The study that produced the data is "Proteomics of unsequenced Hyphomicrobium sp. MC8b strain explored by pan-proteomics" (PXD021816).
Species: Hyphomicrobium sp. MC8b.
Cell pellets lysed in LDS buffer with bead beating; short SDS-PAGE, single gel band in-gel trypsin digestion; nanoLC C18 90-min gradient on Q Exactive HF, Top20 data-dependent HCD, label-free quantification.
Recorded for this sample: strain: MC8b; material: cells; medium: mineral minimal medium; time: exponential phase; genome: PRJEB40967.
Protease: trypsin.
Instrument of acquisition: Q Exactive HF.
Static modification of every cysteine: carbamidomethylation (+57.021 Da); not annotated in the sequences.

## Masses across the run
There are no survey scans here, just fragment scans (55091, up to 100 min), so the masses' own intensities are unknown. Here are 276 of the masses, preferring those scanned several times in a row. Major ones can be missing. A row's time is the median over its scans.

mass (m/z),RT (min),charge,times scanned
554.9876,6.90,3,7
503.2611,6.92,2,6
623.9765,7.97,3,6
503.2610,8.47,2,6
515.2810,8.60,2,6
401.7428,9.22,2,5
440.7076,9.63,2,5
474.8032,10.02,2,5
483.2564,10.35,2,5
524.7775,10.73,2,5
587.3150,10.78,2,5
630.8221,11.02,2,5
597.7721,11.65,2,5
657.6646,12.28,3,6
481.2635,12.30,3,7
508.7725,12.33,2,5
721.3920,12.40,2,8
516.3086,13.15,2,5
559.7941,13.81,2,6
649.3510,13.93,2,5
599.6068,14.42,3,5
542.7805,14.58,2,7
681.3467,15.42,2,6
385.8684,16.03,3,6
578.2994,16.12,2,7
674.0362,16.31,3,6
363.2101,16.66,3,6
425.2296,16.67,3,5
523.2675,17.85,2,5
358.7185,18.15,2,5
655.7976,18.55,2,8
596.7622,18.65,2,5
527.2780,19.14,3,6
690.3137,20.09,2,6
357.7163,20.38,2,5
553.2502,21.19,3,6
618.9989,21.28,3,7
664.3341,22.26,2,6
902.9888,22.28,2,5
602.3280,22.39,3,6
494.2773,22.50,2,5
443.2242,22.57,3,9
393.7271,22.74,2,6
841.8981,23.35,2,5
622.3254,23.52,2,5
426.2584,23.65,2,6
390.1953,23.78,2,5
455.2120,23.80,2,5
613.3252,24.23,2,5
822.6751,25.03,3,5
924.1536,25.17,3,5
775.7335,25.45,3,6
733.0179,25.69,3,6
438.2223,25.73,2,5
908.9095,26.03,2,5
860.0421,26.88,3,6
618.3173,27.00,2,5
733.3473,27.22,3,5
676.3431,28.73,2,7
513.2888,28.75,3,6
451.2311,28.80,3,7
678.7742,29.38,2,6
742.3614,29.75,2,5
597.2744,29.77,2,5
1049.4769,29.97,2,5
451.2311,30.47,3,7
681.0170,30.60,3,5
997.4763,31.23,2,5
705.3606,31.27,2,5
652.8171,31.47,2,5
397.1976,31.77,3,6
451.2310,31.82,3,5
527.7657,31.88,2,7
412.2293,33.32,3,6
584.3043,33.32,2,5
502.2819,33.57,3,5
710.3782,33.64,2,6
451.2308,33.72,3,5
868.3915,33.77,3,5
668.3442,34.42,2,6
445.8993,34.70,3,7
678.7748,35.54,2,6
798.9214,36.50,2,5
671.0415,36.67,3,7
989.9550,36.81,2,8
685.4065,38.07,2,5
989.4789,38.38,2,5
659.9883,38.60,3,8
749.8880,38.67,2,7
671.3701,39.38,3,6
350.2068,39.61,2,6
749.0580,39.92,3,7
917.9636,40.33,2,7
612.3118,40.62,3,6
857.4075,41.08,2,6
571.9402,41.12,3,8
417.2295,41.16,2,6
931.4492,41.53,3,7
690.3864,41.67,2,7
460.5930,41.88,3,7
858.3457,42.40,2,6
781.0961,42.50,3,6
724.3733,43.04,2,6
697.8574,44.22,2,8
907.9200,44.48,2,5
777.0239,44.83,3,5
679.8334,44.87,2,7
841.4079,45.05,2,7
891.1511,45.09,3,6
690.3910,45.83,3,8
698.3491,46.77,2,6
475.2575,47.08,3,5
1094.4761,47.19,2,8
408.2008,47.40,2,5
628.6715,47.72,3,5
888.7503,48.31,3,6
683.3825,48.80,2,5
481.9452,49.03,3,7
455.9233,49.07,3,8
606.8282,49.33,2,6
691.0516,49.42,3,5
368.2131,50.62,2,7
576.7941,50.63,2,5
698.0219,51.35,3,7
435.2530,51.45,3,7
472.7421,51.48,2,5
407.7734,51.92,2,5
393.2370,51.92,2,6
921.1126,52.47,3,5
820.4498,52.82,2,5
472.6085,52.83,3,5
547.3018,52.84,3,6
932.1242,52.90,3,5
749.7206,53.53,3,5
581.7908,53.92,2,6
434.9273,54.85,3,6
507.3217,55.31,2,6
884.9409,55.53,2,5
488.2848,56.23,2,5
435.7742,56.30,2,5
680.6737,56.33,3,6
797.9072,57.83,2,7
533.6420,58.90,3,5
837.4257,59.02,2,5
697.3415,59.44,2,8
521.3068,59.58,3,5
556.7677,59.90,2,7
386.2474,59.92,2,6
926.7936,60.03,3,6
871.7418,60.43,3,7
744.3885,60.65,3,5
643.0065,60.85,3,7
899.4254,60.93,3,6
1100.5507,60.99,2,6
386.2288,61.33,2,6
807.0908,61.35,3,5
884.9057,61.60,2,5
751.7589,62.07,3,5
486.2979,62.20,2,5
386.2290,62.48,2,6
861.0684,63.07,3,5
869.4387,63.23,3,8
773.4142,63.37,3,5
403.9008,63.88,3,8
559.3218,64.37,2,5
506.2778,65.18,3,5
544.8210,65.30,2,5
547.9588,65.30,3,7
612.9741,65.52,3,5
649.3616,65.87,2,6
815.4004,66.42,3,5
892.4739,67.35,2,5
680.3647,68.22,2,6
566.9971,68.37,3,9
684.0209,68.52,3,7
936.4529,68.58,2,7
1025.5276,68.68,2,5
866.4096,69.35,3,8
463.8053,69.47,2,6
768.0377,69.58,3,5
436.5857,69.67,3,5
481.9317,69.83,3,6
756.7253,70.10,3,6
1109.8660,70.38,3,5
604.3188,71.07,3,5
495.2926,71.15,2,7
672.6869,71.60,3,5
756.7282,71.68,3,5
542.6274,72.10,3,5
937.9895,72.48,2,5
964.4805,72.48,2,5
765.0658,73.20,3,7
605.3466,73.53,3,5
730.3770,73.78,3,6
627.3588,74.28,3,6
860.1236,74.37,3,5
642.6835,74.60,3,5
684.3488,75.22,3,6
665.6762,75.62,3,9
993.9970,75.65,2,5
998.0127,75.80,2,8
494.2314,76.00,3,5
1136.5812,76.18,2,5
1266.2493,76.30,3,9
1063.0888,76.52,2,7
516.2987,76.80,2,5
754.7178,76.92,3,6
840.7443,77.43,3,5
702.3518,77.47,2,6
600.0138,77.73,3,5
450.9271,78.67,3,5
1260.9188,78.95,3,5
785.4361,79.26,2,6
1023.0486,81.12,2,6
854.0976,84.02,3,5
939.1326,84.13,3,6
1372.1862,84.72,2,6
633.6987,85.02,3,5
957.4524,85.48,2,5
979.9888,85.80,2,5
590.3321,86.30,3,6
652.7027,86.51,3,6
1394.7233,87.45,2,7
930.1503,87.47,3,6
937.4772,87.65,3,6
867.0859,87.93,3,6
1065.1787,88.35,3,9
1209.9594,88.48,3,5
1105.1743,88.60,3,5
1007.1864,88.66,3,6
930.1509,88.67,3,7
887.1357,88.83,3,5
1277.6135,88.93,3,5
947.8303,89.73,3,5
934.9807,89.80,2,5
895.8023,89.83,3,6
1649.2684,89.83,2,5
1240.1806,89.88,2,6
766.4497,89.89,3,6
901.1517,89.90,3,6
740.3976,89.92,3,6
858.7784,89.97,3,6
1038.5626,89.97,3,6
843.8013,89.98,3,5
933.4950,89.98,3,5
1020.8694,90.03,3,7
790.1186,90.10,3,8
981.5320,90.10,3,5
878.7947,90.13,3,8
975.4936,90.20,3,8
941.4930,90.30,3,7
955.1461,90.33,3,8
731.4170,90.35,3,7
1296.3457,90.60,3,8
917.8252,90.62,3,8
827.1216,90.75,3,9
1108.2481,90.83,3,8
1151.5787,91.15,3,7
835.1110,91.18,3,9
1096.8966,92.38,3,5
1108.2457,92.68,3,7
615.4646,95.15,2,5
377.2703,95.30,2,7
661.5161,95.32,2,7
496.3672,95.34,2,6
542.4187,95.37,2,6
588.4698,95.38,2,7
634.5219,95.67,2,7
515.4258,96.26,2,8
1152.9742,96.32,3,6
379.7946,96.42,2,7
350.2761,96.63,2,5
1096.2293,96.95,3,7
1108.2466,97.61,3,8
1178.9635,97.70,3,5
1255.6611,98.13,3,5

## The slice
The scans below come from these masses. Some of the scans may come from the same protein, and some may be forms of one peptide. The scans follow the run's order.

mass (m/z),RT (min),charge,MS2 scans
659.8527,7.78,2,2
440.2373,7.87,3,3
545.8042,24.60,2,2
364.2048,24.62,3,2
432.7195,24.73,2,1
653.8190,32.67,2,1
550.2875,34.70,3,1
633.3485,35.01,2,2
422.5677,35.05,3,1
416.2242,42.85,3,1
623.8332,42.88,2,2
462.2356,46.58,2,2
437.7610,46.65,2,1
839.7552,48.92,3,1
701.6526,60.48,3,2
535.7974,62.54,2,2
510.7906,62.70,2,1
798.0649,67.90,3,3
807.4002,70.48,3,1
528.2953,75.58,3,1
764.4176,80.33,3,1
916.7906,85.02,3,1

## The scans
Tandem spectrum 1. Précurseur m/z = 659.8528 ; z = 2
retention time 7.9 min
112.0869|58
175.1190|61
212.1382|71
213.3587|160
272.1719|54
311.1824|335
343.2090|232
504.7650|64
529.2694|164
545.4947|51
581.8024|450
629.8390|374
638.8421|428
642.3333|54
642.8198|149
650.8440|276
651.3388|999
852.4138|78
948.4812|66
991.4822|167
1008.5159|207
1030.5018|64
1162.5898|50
What each peak is: 175.1190 y1 | 272.1719 y2 | 343.2090 y3 | 529.2694 y5 | 1008.5159 y9 | 504.7650 y9^2 | 311.1824 b3 | 1030.5018 b10-NH3 | 650.8440 precursor-H2O^2 | 651.3388 precursor-NH3^2 | 112.0869 imm R-NH3
Suggested sequence: GPRPPREGEAPR
Reliability: probable

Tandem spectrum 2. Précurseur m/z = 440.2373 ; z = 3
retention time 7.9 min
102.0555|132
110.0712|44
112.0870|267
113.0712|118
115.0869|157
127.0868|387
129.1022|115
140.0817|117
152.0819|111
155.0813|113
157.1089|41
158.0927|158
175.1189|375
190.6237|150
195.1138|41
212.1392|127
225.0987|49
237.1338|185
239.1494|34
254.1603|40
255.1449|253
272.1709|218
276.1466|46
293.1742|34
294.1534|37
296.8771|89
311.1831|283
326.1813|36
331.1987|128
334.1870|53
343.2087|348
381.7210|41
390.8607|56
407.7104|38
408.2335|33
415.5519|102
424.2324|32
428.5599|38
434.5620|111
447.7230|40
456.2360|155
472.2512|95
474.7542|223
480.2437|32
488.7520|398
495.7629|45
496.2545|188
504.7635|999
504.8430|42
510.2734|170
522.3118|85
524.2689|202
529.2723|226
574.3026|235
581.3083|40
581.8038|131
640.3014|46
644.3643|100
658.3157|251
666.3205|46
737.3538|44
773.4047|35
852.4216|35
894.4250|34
Same neutral mass as scan 1, in a different charge state and at about the same time. Recurring here: that scan's b3, y1, y2, y3, y5 and y9^2.
What each peak is: 175.1189 y1 | 272.1709 y2 | 343.2087 y3 | 472.2512 y4 | 529.2723 y5 | 658.3157 y6 | 407.7104 y7^2 | 456.2360 y8^2 | 504.7635 y9^2 | 155.0813 b2 | 311.1831 b3 | 408.2335 b4 | 331.1987 b6^2 | 424.2324 b8^2 | 488.7520 b9^2 | 524.2689 b10^2 | 157.1089 y1-H2O | 158.0927 y1-NH3 | 254.1603 y2-H2O | 255.1449 y2-NH3 | 326.1813 y3-NH3 | 640.3014 y6-H2O | 447.7230 y8-NH3^2 | 495.7629 y9-H2O^2 | 496.2545 y9-NH3^2 | 574.3026 y10-NH3^2 | 293.1742 b3-H2O | 294.1534 b3-NH3 | 644.3643 b6-NH3 | 773.4047 b7-NH3 | 480.2437 b9-NH3^2 | 127.0868 a2 | 434.5620 precursor-NH3^3 | 195.1138 int PP | 666.3205 int PPREGE | 102.0555 imm E | 112.0870 imm R-NH3
Suggested sequence: GPRPPREGEAPR
Reliability: confident

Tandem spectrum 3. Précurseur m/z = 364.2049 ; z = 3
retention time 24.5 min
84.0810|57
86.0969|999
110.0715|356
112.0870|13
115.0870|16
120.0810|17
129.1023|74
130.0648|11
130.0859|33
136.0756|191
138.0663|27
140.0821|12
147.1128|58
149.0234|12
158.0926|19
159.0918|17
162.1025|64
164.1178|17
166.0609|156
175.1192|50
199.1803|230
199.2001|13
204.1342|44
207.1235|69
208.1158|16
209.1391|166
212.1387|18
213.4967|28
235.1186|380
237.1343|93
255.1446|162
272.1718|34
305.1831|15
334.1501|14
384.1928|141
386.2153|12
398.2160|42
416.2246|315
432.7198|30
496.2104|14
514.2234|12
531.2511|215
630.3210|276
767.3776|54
What each peak is: 175.1192 y1 | 272.1718 y2 | 416.2246 y4 | 531.2511 y5 | 630.3210 y6 | 767.3776 y7 | 384.1928 y7^2 | 432.7198 y8^2 | 158.0926 y1-NH3 | 255.1446 y2-NH3 | 398.2160 y4-H2O | 514.2234 y5-NH3 | 199.1803 a2 | 207.1235 int PH-CO | 209.1391 int HV-CO | 235.1186 int PH | 237.1343 int HV | 86.0969 imm L/I | 110.0715 imm H | 112.0870 imm R-NH3
Suggested sequence: IIPHVDGSPR
Reliability: confident

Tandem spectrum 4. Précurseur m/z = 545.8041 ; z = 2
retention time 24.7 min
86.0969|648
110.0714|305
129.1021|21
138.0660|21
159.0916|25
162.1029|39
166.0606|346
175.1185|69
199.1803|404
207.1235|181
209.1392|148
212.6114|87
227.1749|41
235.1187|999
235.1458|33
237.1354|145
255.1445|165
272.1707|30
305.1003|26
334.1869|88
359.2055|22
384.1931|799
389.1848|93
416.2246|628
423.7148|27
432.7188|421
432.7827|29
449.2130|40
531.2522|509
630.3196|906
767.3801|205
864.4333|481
The same neutral mass as scan 3, in a different charge state and at about the same time. Recurring here: scan 3's y1, y2, y4, y5, y6, y7, y7^2 and y8^2.
What each peak is: 175.1185 y1 | 272.1707 y2 | 359.2055 y3 | 416.2246 y4 | 531.2522 y5 | 630.3196 y6 | 767.3801 y7 | 384.1931 y7^2 | 864.4333 y8 | 432.7188 y8^2 | 227.1749 b2 | 255.1445 y2-NH3 | 423.7148 y8-H2O^2 | 199.1803 a2 | 207.1235 int PH-CO | 209.1392 int HV-CO | 235.1187 int PH | 237.1354 int HV | 334.1869 int PHV | 449.2130 int PHVD | 86.0969 imm L/I | 110.0714 imm H
Suggested sequence: IIPHVDGSPR
Reliability: confident

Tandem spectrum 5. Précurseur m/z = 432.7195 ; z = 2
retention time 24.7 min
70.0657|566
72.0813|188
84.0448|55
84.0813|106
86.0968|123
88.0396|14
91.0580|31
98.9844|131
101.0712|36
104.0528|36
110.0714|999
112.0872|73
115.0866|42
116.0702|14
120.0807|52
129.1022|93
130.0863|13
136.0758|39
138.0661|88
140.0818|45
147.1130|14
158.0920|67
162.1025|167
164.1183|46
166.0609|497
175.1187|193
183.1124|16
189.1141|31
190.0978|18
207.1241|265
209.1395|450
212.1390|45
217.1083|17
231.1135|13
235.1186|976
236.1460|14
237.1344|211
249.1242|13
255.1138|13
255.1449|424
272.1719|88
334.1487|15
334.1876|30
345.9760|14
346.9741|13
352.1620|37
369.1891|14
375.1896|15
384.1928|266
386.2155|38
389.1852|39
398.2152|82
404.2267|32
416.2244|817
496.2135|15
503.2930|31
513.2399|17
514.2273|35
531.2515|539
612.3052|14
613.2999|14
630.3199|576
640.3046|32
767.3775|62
Against scan 3, the neutral mass is about 226.17 Da lighter. Recurring here: that scan's y1, y2, y4, y5, y6, y7 and y7^2.
What each peak is: 175.1187 y1 | 272.1719 y2 | 416.2244 y4 | 531.2515 y5 | 630.3199 y6 | 767.3775 y7 | 384.1928 y7^2 | 235.1186 b2 | 334.1876 b3 | 158.0920 y1-NH3 | 255.1449 y2-NH3 | 398.2152 y4-H2O | 513.2399 y5-H2O | 514.2273 y5-NH3 | 612.3052 y6-H2O | 375.1896 y7-H2O^2 | 217.1083 b2-H2O | 207.1241 a2 | 209.1395 int HV-CO | 237.1344 int HV | 352.1620 int HVD | 70.0657 imm P | 72.0813 imm V | 88.0396 imm D | 110.0714 imm H | 112.0872 imm R-NH3
Suggested sequence: PHVDGSPR
Reliability: confident

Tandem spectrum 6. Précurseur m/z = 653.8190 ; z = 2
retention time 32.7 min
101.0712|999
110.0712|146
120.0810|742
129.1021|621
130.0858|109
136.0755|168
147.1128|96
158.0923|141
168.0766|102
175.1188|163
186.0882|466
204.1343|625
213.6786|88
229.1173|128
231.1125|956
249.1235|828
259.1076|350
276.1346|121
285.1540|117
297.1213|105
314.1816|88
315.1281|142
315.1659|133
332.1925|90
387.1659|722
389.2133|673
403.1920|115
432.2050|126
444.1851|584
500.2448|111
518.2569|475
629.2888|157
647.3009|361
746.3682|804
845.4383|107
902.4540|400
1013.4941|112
What each peak is: 147.1128 y1 | 204.1343 y2 | 332.1925 y3 | 389.2133 y4 | 518.2569 y5 | 647.3009 y6 | 746.3682 y7 | 845.4383 y8 | 902.4540 y9 | 129.1021 y1-H2O | 130.0858 y1-NH3 | 314.1816 y3-H2O | 315.1659 y3-NH3 | 500.2448 y5-H2O | 629.2888 y6-H2O | 1013.4941 y10-NH3 | 259.1076 b2-H2O | 387.1659 b3-H2O | 444.1851 b4-H2O | 249.1235 a2 | 158.0923 int QG-CO | 186.0882 int QG | 229.1173 int VE | 276.1346 int FQ | 285.1540 int QGV | 297.1213 int EGQ-H2O | 315.1281 int EGQ | 101.0712 imm Q | 120.0810 imm F
Suggested sequence: EFQGVVEEGQGK
Reliability: confident

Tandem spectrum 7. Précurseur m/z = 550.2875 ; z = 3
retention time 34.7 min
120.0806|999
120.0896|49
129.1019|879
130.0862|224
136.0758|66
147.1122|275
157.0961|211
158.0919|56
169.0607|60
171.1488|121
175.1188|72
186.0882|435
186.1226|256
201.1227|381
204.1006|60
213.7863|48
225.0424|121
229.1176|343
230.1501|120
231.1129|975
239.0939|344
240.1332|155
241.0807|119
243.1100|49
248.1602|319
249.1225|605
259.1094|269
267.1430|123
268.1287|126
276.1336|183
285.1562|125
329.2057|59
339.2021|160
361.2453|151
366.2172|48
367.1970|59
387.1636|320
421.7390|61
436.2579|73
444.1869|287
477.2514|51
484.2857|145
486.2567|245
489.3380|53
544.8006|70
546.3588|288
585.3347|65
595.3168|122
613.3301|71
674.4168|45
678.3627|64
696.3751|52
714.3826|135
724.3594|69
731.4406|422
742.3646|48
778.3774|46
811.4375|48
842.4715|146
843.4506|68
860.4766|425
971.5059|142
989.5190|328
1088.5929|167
Relative to scan 6, this peptide measures about 342.22 Da heavier. The peaks in common include scan 6's y1. Shifted by that mass: scan 6's y2 to 546.3588 (y5 here), y3 to 674.4168 (y6 here), y4 to 731.4406 (y7 here), y5 to 860.4766 (y8 here), y6 to 989.5190 (y9 here).
What each peak is: 147.1122 y1 | 248.1602 y2 | 489.3380 y4 | 546.3588 y5 | 674.4168 y6 | 731.4406 y7 | 366.2172 y7^2 | 860.4766 y8 | 989.5190 y9 | 1088.5929 y10 | 544.8006 y10^2 | 129.1019 y1-H2O | 130.0862 y1-NH3 | 230.1501 y2-H2O | 329.2057 y6-NH3^2 | 842.4715 y8-H2O | 843.4506 y8-NH3 | 421.7390 y8-H2O^2 | 971.5059 y9-H2O | 486.2567 y9-H2O^2 | 585.3347 y11-H2O^2 | 678.3627 y13-NH3^2 | 259.1094 b2-H2O | 387.1636 b3-H2O | 444.1869 b4-H2O | 249.1225 a2 | 157.0961 int GV | 158.0919 int QG-CO | 186.0882 int QG | 201.1227 int VT | 229.1176 int VE | 243.1100 int GQG | 276.1336 int FQ | 285.1562 int QGV | 120.0806 imm F
Suggested sequence: EFQGVVEEGQGK(+14.02)VTK
Reliability: likely

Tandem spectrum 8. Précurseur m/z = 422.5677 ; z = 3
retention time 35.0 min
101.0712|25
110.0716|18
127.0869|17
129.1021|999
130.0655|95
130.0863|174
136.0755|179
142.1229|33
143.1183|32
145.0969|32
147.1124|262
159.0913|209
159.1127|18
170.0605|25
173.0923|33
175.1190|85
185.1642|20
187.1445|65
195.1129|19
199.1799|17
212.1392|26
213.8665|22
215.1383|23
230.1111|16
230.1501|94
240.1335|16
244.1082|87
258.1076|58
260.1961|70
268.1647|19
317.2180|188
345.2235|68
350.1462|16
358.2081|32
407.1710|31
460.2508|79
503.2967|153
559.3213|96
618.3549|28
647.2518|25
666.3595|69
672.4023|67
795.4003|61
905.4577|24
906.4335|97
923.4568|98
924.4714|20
What each peak is: 147.1124 y1 | 260.1961 y2 | 317.2180 y3 | 159.1127 y3^2 | 503.2967 y4 | 666.3595 y5 | 795.4003 y6 | 923.4568 y7 | 215.1383 b2 | 129.1021 y1-H2O | 130.0863 y1-NH3 | 905.4577 y7-H2O | 906.4335 y7-NH3 | 187.1445 a2 | 212.1392 int TK-H2O | 230.1111 int QE-CO | 230.1501 int TK | 244.1082 int WG | 258.1076 int QE | 350.1462 int YW | 358.2081 int TKQ | 407.1710 int YWG | 101.0712 imm Q | 136.0755 imm Y | 159.0913 imm W
Suggested sequence: ITKQEYWGLK
Reliability: confident

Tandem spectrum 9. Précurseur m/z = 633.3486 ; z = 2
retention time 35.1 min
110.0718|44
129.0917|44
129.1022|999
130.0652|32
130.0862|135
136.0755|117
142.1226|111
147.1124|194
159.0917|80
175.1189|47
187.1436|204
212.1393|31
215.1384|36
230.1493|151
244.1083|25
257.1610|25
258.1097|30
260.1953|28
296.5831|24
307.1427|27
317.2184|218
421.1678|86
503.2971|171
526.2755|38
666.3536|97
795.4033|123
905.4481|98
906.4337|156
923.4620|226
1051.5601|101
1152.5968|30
Same neutral mass as scan 8, at another charge and at about the same time. The peaks in common include scan 8's b2, y1, y2, y3, y4, y5, y6 and y7.
What each peak is: 147.1124 y1 | 260.1953 y2 | 317.2184 y3 | 503.2971 y4 | 666.3536 y5 | 795.4033 y6 | 923.4620 y7 | 1051.5601 y8 | 526.2755 y8^2 | 1152.5968 y9 | 215.1384 b2 | 129.1022 y1-H2O | 130.0862 y1-NH3 | 905.4481 y7-H2O | 906.4337 y7-NH3 | 187.1436 a2 | 212.1393 int TK-H2O | 230.1493 int TK | 244.1083 int WG | 257.1610 int KQ | 258.1097 int QE | 421.1678 int QEY | 136.0755 imm Y | 159.0917 imm W
Suggested sequence: ITKQEYWGLK
Reliability: confident

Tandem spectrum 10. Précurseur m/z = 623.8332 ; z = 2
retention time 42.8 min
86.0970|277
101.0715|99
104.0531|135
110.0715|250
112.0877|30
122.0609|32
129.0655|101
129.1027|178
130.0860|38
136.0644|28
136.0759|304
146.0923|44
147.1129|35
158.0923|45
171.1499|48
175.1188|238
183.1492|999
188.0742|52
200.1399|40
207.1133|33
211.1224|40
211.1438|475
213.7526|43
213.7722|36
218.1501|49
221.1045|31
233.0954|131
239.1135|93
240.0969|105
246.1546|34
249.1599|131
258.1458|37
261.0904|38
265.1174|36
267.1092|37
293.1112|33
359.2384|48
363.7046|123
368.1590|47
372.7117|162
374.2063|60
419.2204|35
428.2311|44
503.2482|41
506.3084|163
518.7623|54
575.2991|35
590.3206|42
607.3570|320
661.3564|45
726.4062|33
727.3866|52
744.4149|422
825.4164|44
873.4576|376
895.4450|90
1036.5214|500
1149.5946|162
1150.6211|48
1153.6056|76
What each peak is: 175.1188 y1 | 246.1546 y2 | 359.2384 y3 | 506.3084 y4 | 607.3570 y5 | 744.4149 y6 | 372.7117 y6^2 | 873.4576 y7 | 1036.5214 y8 | 518.7623 y8^2 | 1149.5946 y9 | 575.2991 y9^2 | 211.1438 b2 | 374.2063 b3 | 503.2482 b4 | 158.0923 y1-NH3 | 590.3206 y5-NH3 | 726.4062 y6-H2O | 727.3866 y6-NH3 | 363.7046 y6-H2O^2 | 428.2311 y7-H2O^2 | 183.1492 a2 | 221.1045 int HT-H2O | 239.1135 int HT | 265.1174 int YE-CO | 267.1092 int EH | 293.1112 int YE | 368.1590 int EHT | 86.0970 imm L/I | 110.0715 imm H | 112.0877 imm R-NH3 | 136.0759 imm Y
Suggested sequence: PLYEHTFLAR
Reliability: confident

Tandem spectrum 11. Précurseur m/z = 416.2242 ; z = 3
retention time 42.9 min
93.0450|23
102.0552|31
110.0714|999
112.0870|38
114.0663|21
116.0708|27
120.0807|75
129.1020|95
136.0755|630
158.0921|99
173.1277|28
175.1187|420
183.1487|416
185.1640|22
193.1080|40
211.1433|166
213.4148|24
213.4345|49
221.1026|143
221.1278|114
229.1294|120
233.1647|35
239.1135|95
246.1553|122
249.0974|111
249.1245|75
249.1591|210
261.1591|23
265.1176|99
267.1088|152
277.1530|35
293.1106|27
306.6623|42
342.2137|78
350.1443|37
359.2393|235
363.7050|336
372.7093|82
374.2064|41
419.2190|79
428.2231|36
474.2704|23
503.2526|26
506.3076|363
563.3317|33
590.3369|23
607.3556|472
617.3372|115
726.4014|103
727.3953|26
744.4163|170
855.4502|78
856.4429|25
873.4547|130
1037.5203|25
Same neutral mass as scan 10, at another charge and at about the same time. The peaks in common include that scan's y1, y2, y3, y4, y5, y6, y6^2 and y7.
What each peak is: 175.1187 y1 | 246.1553 y2 | 359.2393 y3 | 506.3076 y4 | 607.3556 y5 | 744.4163 y6 | 372.7093 y6^2 | 873.4547 y7 | 211.1433 b2 | 374.2064 b3 | 503.2526 b4 | 158.0921 y1-NH3 | 229.1294 y2-NH3 | 342.2137 y3-NH3 | 726.4014 y6-H2O | 363.7050 y6-H2O^2 | 855.4502 y7-H2O | 428.2231 y7-H2O^2 | 183.1487 a2 | 221.1026 int HT-H2O | 221.1278 int TF-CO | 233.1647 int FL-CO | 239.1135 int HT | 249.0974 int EH-H2O | 249.1245 int TF | 249.1591 int LY-CO | 261.1591 int FL | 265.1176 int YE-CO | 267.1088 int EH | 277.1530 int LY | 293.1106 int YE | 102.0552 imm E | 110.0714 imm H | 112.0870 imm R-NH3 | 120.0807 imm F | 136.0755 imm Y
Suggested sequence: PLYEHTFLAR
Reliability: confident

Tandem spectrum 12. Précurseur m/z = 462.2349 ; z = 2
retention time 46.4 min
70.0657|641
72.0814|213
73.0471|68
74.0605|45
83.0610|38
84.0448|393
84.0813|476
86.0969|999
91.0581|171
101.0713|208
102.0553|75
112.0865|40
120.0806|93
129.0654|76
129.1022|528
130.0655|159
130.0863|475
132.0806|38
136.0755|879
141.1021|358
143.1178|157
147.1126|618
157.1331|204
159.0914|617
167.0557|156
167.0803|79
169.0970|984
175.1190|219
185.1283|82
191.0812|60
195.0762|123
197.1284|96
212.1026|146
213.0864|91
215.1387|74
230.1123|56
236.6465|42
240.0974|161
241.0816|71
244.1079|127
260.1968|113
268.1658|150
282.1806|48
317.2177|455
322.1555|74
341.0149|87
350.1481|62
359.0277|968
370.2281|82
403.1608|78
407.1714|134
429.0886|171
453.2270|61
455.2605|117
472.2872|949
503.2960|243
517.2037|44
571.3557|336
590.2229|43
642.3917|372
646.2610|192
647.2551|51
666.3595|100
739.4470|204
Relative to scan 8, the neutral mass is about 342.23 Da lighter. The peaks in common include scan 8's y1, y2, y3, y4 and y5.
What each peak is: 147.1126 y1 | 260.1968 y2 | 317.2177 y3 | 503.2960 y4 | 666.3595 y5 | 129.1022 y1-H2O | 130.0863 y1-NH3 | 240.0974 b2-H2O | 241.0816 b2-NH3 | 403.1608 b3-H2O | 590.2229 b4-NH3 | 646.2610 b5-H2O | 101.0713 a1 | 230.1123 a2 | 453.2270 precursor-H2O^2 | 407.1714 int YWG | 84.0448 imm E-H2O | 84.0813 imm K-NH3 | 86.0969 imm L/I | 102.0553 imm E | 136.0755 imm Y | 159.0914 imm W
Suggested sequence: QEYWGLK
Reliability: confident

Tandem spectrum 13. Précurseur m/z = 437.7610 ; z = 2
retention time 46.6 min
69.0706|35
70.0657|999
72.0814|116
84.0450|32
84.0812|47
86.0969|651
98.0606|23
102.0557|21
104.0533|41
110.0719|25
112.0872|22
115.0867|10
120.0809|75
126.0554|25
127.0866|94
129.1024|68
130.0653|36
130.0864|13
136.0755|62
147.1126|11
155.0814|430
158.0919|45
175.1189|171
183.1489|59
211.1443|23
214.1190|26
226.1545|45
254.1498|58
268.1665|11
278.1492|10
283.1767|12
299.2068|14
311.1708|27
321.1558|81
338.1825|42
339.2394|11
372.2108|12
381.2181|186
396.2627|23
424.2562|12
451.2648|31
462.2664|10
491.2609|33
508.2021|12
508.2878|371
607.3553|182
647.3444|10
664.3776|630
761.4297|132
What each peak is: 175.1189 y1 | 338.1825 y2 | 451.2648 y3 | 508.2878 y4 | 607.3553 y5 | 664.3776 y6 | 761.4297 y7 | 381.2181 y7^2 | 211.1443 b2 | 268.1665 b3 | 424.2562 b5 | 158.0919 y1-NH3 | 321.1558 y2-NH3 | 491.2609 y4-NH3 | 183.1489 a2 | 396.2627 a5 | 127.0866 int PG-CO | 155.0814 int PG | 214.1190 int GVG | 254.1498 int PGV | 311.1708 int PGVG | 70.0657 imm P | 72.0814 imm V | 86.0969 imm L/I | 112.0872 imm R-NH3 | 136.0755 imm Y
Suggested sequence: IPGVGLYR
Reliability: confident

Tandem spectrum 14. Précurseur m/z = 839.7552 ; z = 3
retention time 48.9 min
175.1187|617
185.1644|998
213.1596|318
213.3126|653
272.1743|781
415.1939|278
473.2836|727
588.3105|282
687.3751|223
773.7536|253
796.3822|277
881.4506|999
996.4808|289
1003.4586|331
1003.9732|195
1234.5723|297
What each peak is: 175.1187 y1 | 473.2836 y4 | 588.3105 y5 | 687.3751 y6 | 881.4506 y8 | 996.4808 y9 | 1234.5723 y11 | 796.3822 y14^2 | 1003.4586 y18^2 | 213.1596 b2 | 185.1644 a2 | 415.1939 int WID
Suggested sequence: VIWIDEGLKNDHTDGHVDNIAR
Reliability: probable

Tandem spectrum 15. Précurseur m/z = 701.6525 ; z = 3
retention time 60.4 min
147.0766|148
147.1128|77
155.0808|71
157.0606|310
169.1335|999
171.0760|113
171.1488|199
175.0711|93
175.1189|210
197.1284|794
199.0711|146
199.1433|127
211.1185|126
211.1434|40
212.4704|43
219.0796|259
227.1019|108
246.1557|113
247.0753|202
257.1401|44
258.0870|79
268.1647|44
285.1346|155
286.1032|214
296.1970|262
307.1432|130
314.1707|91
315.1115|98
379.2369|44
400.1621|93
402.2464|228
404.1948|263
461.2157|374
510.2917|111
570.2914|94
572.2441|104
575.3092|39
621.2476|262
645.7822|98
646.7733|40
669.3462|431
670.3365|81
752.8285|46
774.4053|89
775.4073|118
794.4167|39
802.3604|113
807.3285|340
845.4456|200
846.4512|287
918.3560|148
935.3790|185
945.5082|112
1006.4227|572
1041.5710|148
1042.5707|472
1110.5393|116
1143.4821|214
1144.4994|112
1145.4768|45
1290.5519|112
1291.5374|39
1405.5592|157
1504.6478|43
What each peak is: no assignments
Suggested sequence: no reliable match

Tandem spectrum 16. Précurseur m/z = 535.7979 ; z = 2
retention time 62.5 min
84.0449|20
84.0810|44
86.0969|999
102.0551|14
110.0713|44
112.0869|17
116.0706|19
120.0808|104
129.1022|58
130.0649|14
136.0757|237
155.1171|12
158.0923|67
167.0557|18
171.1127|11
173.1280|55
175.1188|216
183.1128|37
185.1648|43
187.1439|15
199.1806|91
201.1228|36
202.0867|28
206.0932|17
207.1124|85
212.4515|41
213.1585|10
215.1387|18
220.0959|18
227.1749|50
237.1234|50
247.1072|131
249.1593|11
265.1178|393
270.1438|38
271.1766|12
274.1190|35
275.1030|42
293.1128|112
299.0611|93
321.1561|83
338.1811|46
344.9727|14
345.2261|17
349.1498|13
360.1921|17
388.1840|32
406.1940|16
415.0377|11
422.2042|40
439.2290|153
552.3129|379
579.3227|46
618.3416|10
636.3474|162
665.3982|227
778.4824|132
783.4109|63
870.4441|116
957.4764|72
What each peak is: 175.1188 y1 | 338.1811 y2 | 439.2290 y3 | 552.3129 y4 | 665.3982 y5 | 778.4824 y6 | 293.1128 b2 | 406.1940 b3 | 158.0923 y1-NH3 | 321.1561 y2-NH3 | 422.2042 y3-NH3 | 275.1030 b2-H2O | 388.1840 b3-H2O | 102.0551 a1 | 265.1178 a2 | 187.1439 int IT-CO | 199.1806 int LI-CO | 215.1387 int IT | 227.1749 int LI | 84.0449 imm E-H2O | 86.0969 imm L/I | 112.0869 imm R-NH3 | 136.0757 imm Y
Suggested sequence: EYLIITYR
Reliability: confident

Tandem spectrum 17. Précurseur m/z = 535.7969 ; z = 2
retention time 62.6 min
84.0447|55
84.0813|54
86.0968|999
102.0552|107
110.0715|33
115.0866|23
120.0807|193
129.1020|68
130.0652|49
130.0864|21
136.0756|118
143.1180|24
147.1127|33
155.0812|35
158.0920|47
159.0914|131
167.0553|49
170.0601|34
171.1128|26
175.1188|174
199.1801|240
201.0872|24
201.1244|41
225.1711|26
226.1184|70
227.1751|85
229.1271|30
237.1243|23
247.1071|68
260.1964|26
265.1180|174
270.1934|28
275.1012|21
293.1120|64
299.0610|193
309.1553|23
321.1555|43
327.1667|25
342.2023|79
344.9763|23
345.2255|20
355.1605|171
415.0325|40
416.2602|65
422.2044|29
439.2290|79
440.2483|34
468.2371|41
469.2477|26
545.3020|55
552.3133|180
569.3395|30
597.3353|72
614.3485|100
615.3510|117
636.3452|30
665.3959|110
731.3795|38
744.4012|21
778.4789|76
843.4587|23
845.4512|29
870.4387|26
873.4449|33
Same precursor as scan 16 and at about the same time. Shared peaks include scan 16's b2, y1, y3, y4, y5 and y6.
What each peak is: 175.1188 y1 | 439.2290 y3 | 552.3133 y4 | 665.3959 y5 | 778.4789 y6 | 293.1120 b2 | 158.0920 y1-NH3 | 321.1555 y2-NH3 | 422.2044 y3-NH3 | 275.1012 b2-H2O | 614.3485 b5-H2O | 102.0552 a1 | 265.1180 a2 | 199.1801 int LI-CO | 227.1751 int LI | 84.0447 imm E-H2O | 86.0968 imm L/I | 136.0756 imm Y
Suggested sequence: EYLIITYR
Reliability: confident

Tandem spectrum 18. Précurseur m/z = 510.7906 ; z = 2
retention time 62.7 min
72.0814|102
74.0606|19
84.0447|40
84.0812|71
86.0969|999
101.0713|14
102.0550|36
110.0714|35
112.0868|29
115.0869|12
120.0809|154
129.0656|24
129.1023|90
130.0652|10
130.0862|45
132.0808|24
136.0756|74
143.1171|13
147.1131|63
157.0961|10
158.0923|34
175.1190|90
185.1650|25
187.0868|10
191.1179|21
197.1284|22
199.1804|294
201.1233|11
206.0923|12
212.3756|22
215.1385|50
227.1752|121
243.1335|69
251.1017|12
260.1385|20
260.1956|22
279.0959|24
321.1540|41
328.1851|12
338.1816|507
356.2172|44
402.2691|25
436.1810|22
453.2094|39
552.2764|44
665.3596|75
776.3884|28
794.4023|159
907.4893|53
What each peak is: 175.1190 y1 | 338.1816 y2 | 453.2094 y3 | 552.2764 y4 | 665.3596 y5 | 794.4023 y6 | 907.4893 y7 | 227.1752 b2 | 356.2172 b3 | 158.0923 y1-NH3 | 321.1540 y2-NH3 | 436.1810 y3-NH3 | 776.3884 y6-H2O | 199.1804 a2 | 215.1385 int LE-CO | 243.1335 int LE | 251.1017 int DY-CO | 279.0959 int DY | 328.1851 int LVD | 72.0814 imm V | 84.0447 imm E-H2O | 86.0969 imm L/I | 102.0550 imm E | 112.0868 imm R-NH3 | 136.0756 imm Y
Suggested sequence: ILELVDYR
Reliability: confident

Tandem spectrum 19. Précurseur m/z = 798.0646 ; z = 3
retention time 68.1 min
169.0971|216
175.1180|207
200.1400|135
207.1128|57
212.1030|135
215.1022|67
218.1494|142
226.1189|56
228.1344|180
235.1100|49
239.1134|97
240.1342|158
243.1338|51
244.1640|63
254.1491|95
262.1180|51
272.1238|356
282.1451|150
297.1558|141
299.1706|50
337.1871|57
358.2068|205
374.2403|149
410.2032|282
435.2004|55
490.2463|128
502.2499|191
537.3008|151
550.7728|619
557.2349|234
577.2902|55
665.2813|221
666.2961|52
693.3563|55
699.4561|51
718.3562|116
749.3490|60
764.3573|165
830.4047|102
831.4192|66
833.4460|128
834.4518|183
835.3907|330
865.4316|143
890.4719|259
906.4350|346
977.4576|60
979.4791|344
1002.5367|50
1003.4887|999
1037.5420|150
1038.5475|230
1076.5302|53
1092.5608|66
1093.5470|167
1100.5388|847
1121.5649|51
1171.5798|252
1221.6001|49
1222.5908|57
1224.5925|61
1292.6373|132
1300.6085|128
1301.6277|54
What each peak is: no assignments
Suggested sequence: unassigned

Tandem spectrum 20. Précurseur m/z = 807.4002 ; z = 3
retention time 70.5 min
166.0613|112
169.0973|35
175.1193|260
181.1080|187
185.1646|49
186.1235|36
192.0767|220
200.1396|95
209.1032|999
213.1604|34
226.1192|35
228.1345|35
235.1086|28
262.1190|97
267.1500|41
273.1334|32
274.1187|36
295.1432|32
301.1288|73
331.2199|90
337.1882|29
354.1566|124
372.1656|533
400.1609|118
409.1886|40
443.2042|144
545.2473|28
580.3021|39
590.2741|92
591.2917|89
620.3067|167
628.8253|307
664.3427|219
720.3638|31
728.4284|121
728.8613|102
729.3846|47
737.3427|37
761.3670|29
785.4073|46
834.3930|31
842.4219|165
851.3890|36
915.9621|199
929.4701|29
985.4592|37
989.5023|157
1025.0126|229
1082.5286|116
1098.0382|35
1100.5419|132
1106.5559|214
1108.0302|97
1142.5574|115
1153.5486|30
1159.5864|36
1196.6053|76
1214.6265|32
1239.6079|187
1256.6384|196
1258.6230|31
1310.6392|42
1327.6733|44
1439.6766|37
What each peak is: no assignments
Suggested sequence: not identified

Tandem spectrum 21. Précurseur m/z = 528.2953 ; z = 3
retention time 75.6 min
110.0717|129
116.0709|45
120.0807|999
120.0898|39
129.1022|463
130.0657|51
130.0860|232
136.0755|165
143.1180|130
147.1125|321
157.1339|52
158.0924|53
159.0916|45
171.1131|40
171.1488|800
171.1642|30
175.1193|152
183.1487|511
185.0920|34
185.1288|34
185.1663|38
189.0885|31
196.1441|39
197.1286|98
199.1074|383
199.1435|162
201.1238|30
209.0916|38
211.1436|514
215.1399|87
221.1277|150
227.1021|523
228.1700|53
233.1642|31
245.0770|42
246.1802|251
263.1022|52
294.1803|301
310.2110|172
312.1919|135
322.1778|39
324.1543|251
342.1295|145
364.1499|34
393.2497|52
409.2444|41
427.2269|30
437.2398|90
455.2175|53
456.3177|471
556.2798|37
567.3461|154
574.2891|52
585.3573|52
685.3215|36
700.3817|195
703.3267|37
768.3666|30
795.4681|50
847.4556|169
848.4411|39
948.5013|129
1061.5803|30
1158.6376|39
What each peak is: no assignments
Suggested sequence: unknown

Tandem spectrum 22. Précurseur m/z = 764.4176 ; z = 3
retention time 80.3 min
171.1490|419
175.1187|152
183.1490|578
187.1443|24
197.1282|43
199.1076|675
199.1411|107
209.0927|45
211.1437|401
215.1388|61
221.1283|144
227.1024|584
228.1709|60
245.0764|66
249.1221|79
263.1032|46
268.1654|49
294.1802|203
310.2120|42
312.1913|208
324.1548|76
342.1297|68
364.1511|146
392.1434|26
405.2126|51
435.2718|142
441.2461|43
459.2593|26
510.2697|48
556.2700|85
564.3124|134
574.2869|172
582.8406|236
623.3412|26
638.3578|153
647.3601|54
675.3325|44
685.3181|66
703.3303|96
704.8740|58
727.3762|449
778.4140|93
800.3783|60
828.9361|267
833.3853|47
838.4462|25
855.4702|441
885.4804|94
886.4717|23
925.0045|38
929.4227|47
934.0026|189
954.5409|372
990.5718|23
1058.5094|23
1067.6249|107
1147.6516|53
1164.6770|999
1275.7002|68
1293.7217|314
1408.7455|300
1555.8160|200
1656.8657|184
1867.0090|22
What each peak is: no assignments
Suggested sequence: unassigned

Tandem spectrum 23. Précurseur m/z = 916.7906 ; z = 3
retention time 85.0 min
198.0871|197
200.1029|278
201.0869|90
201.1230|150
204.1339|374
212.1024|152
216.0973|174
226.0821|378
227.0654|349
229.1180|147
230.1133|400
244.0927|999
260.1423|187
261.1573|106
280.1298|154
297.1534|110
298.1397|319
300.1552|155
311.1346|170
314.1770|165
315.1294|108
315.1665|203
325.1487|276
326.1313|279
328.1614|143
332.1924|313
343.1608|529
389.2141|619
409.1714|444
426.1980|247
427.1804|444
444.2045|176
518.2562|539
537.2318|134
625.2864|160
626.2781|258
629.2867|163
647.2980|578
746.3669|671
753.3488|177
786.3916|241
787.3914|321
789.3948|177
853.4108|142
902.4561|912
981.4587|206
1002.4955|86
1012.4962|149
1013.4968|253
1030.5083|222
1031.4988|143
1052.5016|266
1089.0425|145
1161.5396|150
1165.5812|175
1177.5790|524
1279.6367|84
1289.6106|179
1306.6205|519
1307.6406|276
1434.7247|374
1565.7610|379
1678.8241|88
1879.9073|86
Compared with scan 6, this peptide measures about 1441.73 Da heavier. The peaks in common include that scan's y2, y3, y4, y5, y6, y7 and y9.
What each peak is: 204.1339 y2 | 332.1924 y3 | 389.2141 y4 | 518.2562 y5 | 647.2980 y6 | 746.3669 y7 | 902.4561 y9 | 1030.5083 y10 | 1177.5790 y11 | 1306.6205 y12 | 1434.7247 y13 | 1565.7610 y14 | 1089.0425 y20^2 | 244.0927 b2 | 343.1608 b3 | 444.2045 b4 | 786.3916 b14^2 | 629.2867 y6-H2O | 1012.4962 y10-H2O | 1013.4968 y10-NH3 | 226.0821 b2-H2O | 227.0654 b2-NH3 | 325.1487 b3-H2O | 326.1313 b3-NH3 | 426.1980 b4-H2O | 427.1804 b4-NH3 | 626.2781 b6-NH3 | 753.3488 b7-H2O | 853.4108 b8-NH3 | 981.4587 b9-H2O | 1052.5016 b10-H2O | 1165.5812 b11-H2O | 216.0973 a2 | 315.1665 a3 | 200.1029 int QA | 201.0869 int EA | 201.1230 int VT | 212.1024 int TQ-H2O | 229.1180 int VE | 230.1133 int TQ | 260.1423 int MK | 300.1552 int VEA | 315.1294 int EGQ | 328.1614 int QAQ
Suggested sequence: QDVTQAQVEALMKEFQGVVEEGQGK
Reliability: confident

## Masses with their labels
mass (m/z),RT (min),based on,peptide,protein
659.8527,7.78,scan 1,GPRPPREGEAPR,a variant or close relative of rpsF
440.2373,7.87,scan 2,GPRPPREGEAPR,a variant or close relative of rpsF
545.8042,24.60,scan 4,IIPHVDGSPR,adc
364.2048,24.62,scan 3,IIPHVDGSPR,adc
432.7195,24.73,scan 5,PHVDGSPR,adc
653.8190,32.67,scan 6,EFQGVVEEGQGK,rpsF
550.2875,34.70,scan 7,EFQGVVEEGQGK(+14.02)VTK (uncertain),"rpsF, if the peptide is right"
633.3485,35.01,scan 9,ITKQEYWGLK,a variant or close relative of rpsF
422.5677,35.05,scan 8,ITKQEYWGLK,a variant or close relative of rpsF
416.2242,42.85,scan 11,PLYEHTFLAR,rpsF
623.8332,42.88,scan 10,PLYEHTFLAR,rpsF
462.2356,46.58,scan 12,QEYWGLK,rpsF
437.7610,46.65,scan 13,IPGVGLYR,Agmatine deiminase (A0A1I7NSZ7)
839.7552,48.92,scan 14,VIWIDEGLKNDHTDGHVDNIAR,Agmatine deiminase (A0A1I7NSZ7)
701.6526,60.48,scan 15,not assigned,-
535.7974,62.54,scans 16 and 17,EYLIITYR,adc
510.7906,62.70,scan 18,ILELVDYR,adc
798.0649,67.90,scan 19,not assigned,-
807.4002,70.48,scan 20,not assigned,-
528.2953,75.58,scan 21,not assigned,-
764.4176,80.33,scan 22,not assigned,-
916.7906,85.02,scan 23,QDVTQAQVEALMKEFQGVVEEGQGK,rpsF

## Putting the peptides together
- Scans 1, 2, 6, 8, 9, 10, 11, 12 and 23: 6 peptides of Small ribosomal subunit protein bS6 (rpsF, N0B683, Hyphomicrobium denitrificans) or of its close relatives. Scan 7 may belong here too.
- Scans 3, 4, 5, 16, 17 and 18: 4 peptides of Acetoacetate decarboxylase (adc, N0B5W6, Hyphomicrobium denitrificans). These scans cover residues 31-38 and 171-188 of its 252 residues.
- Scans 13 and 14: 2 peptides of Agmatine deiminase (SAMN04488557_3333, A0A1I7NSZ7, Hyphomicrobium facile). These scans cover residues 192-213 and 259-266 of its 341 residues.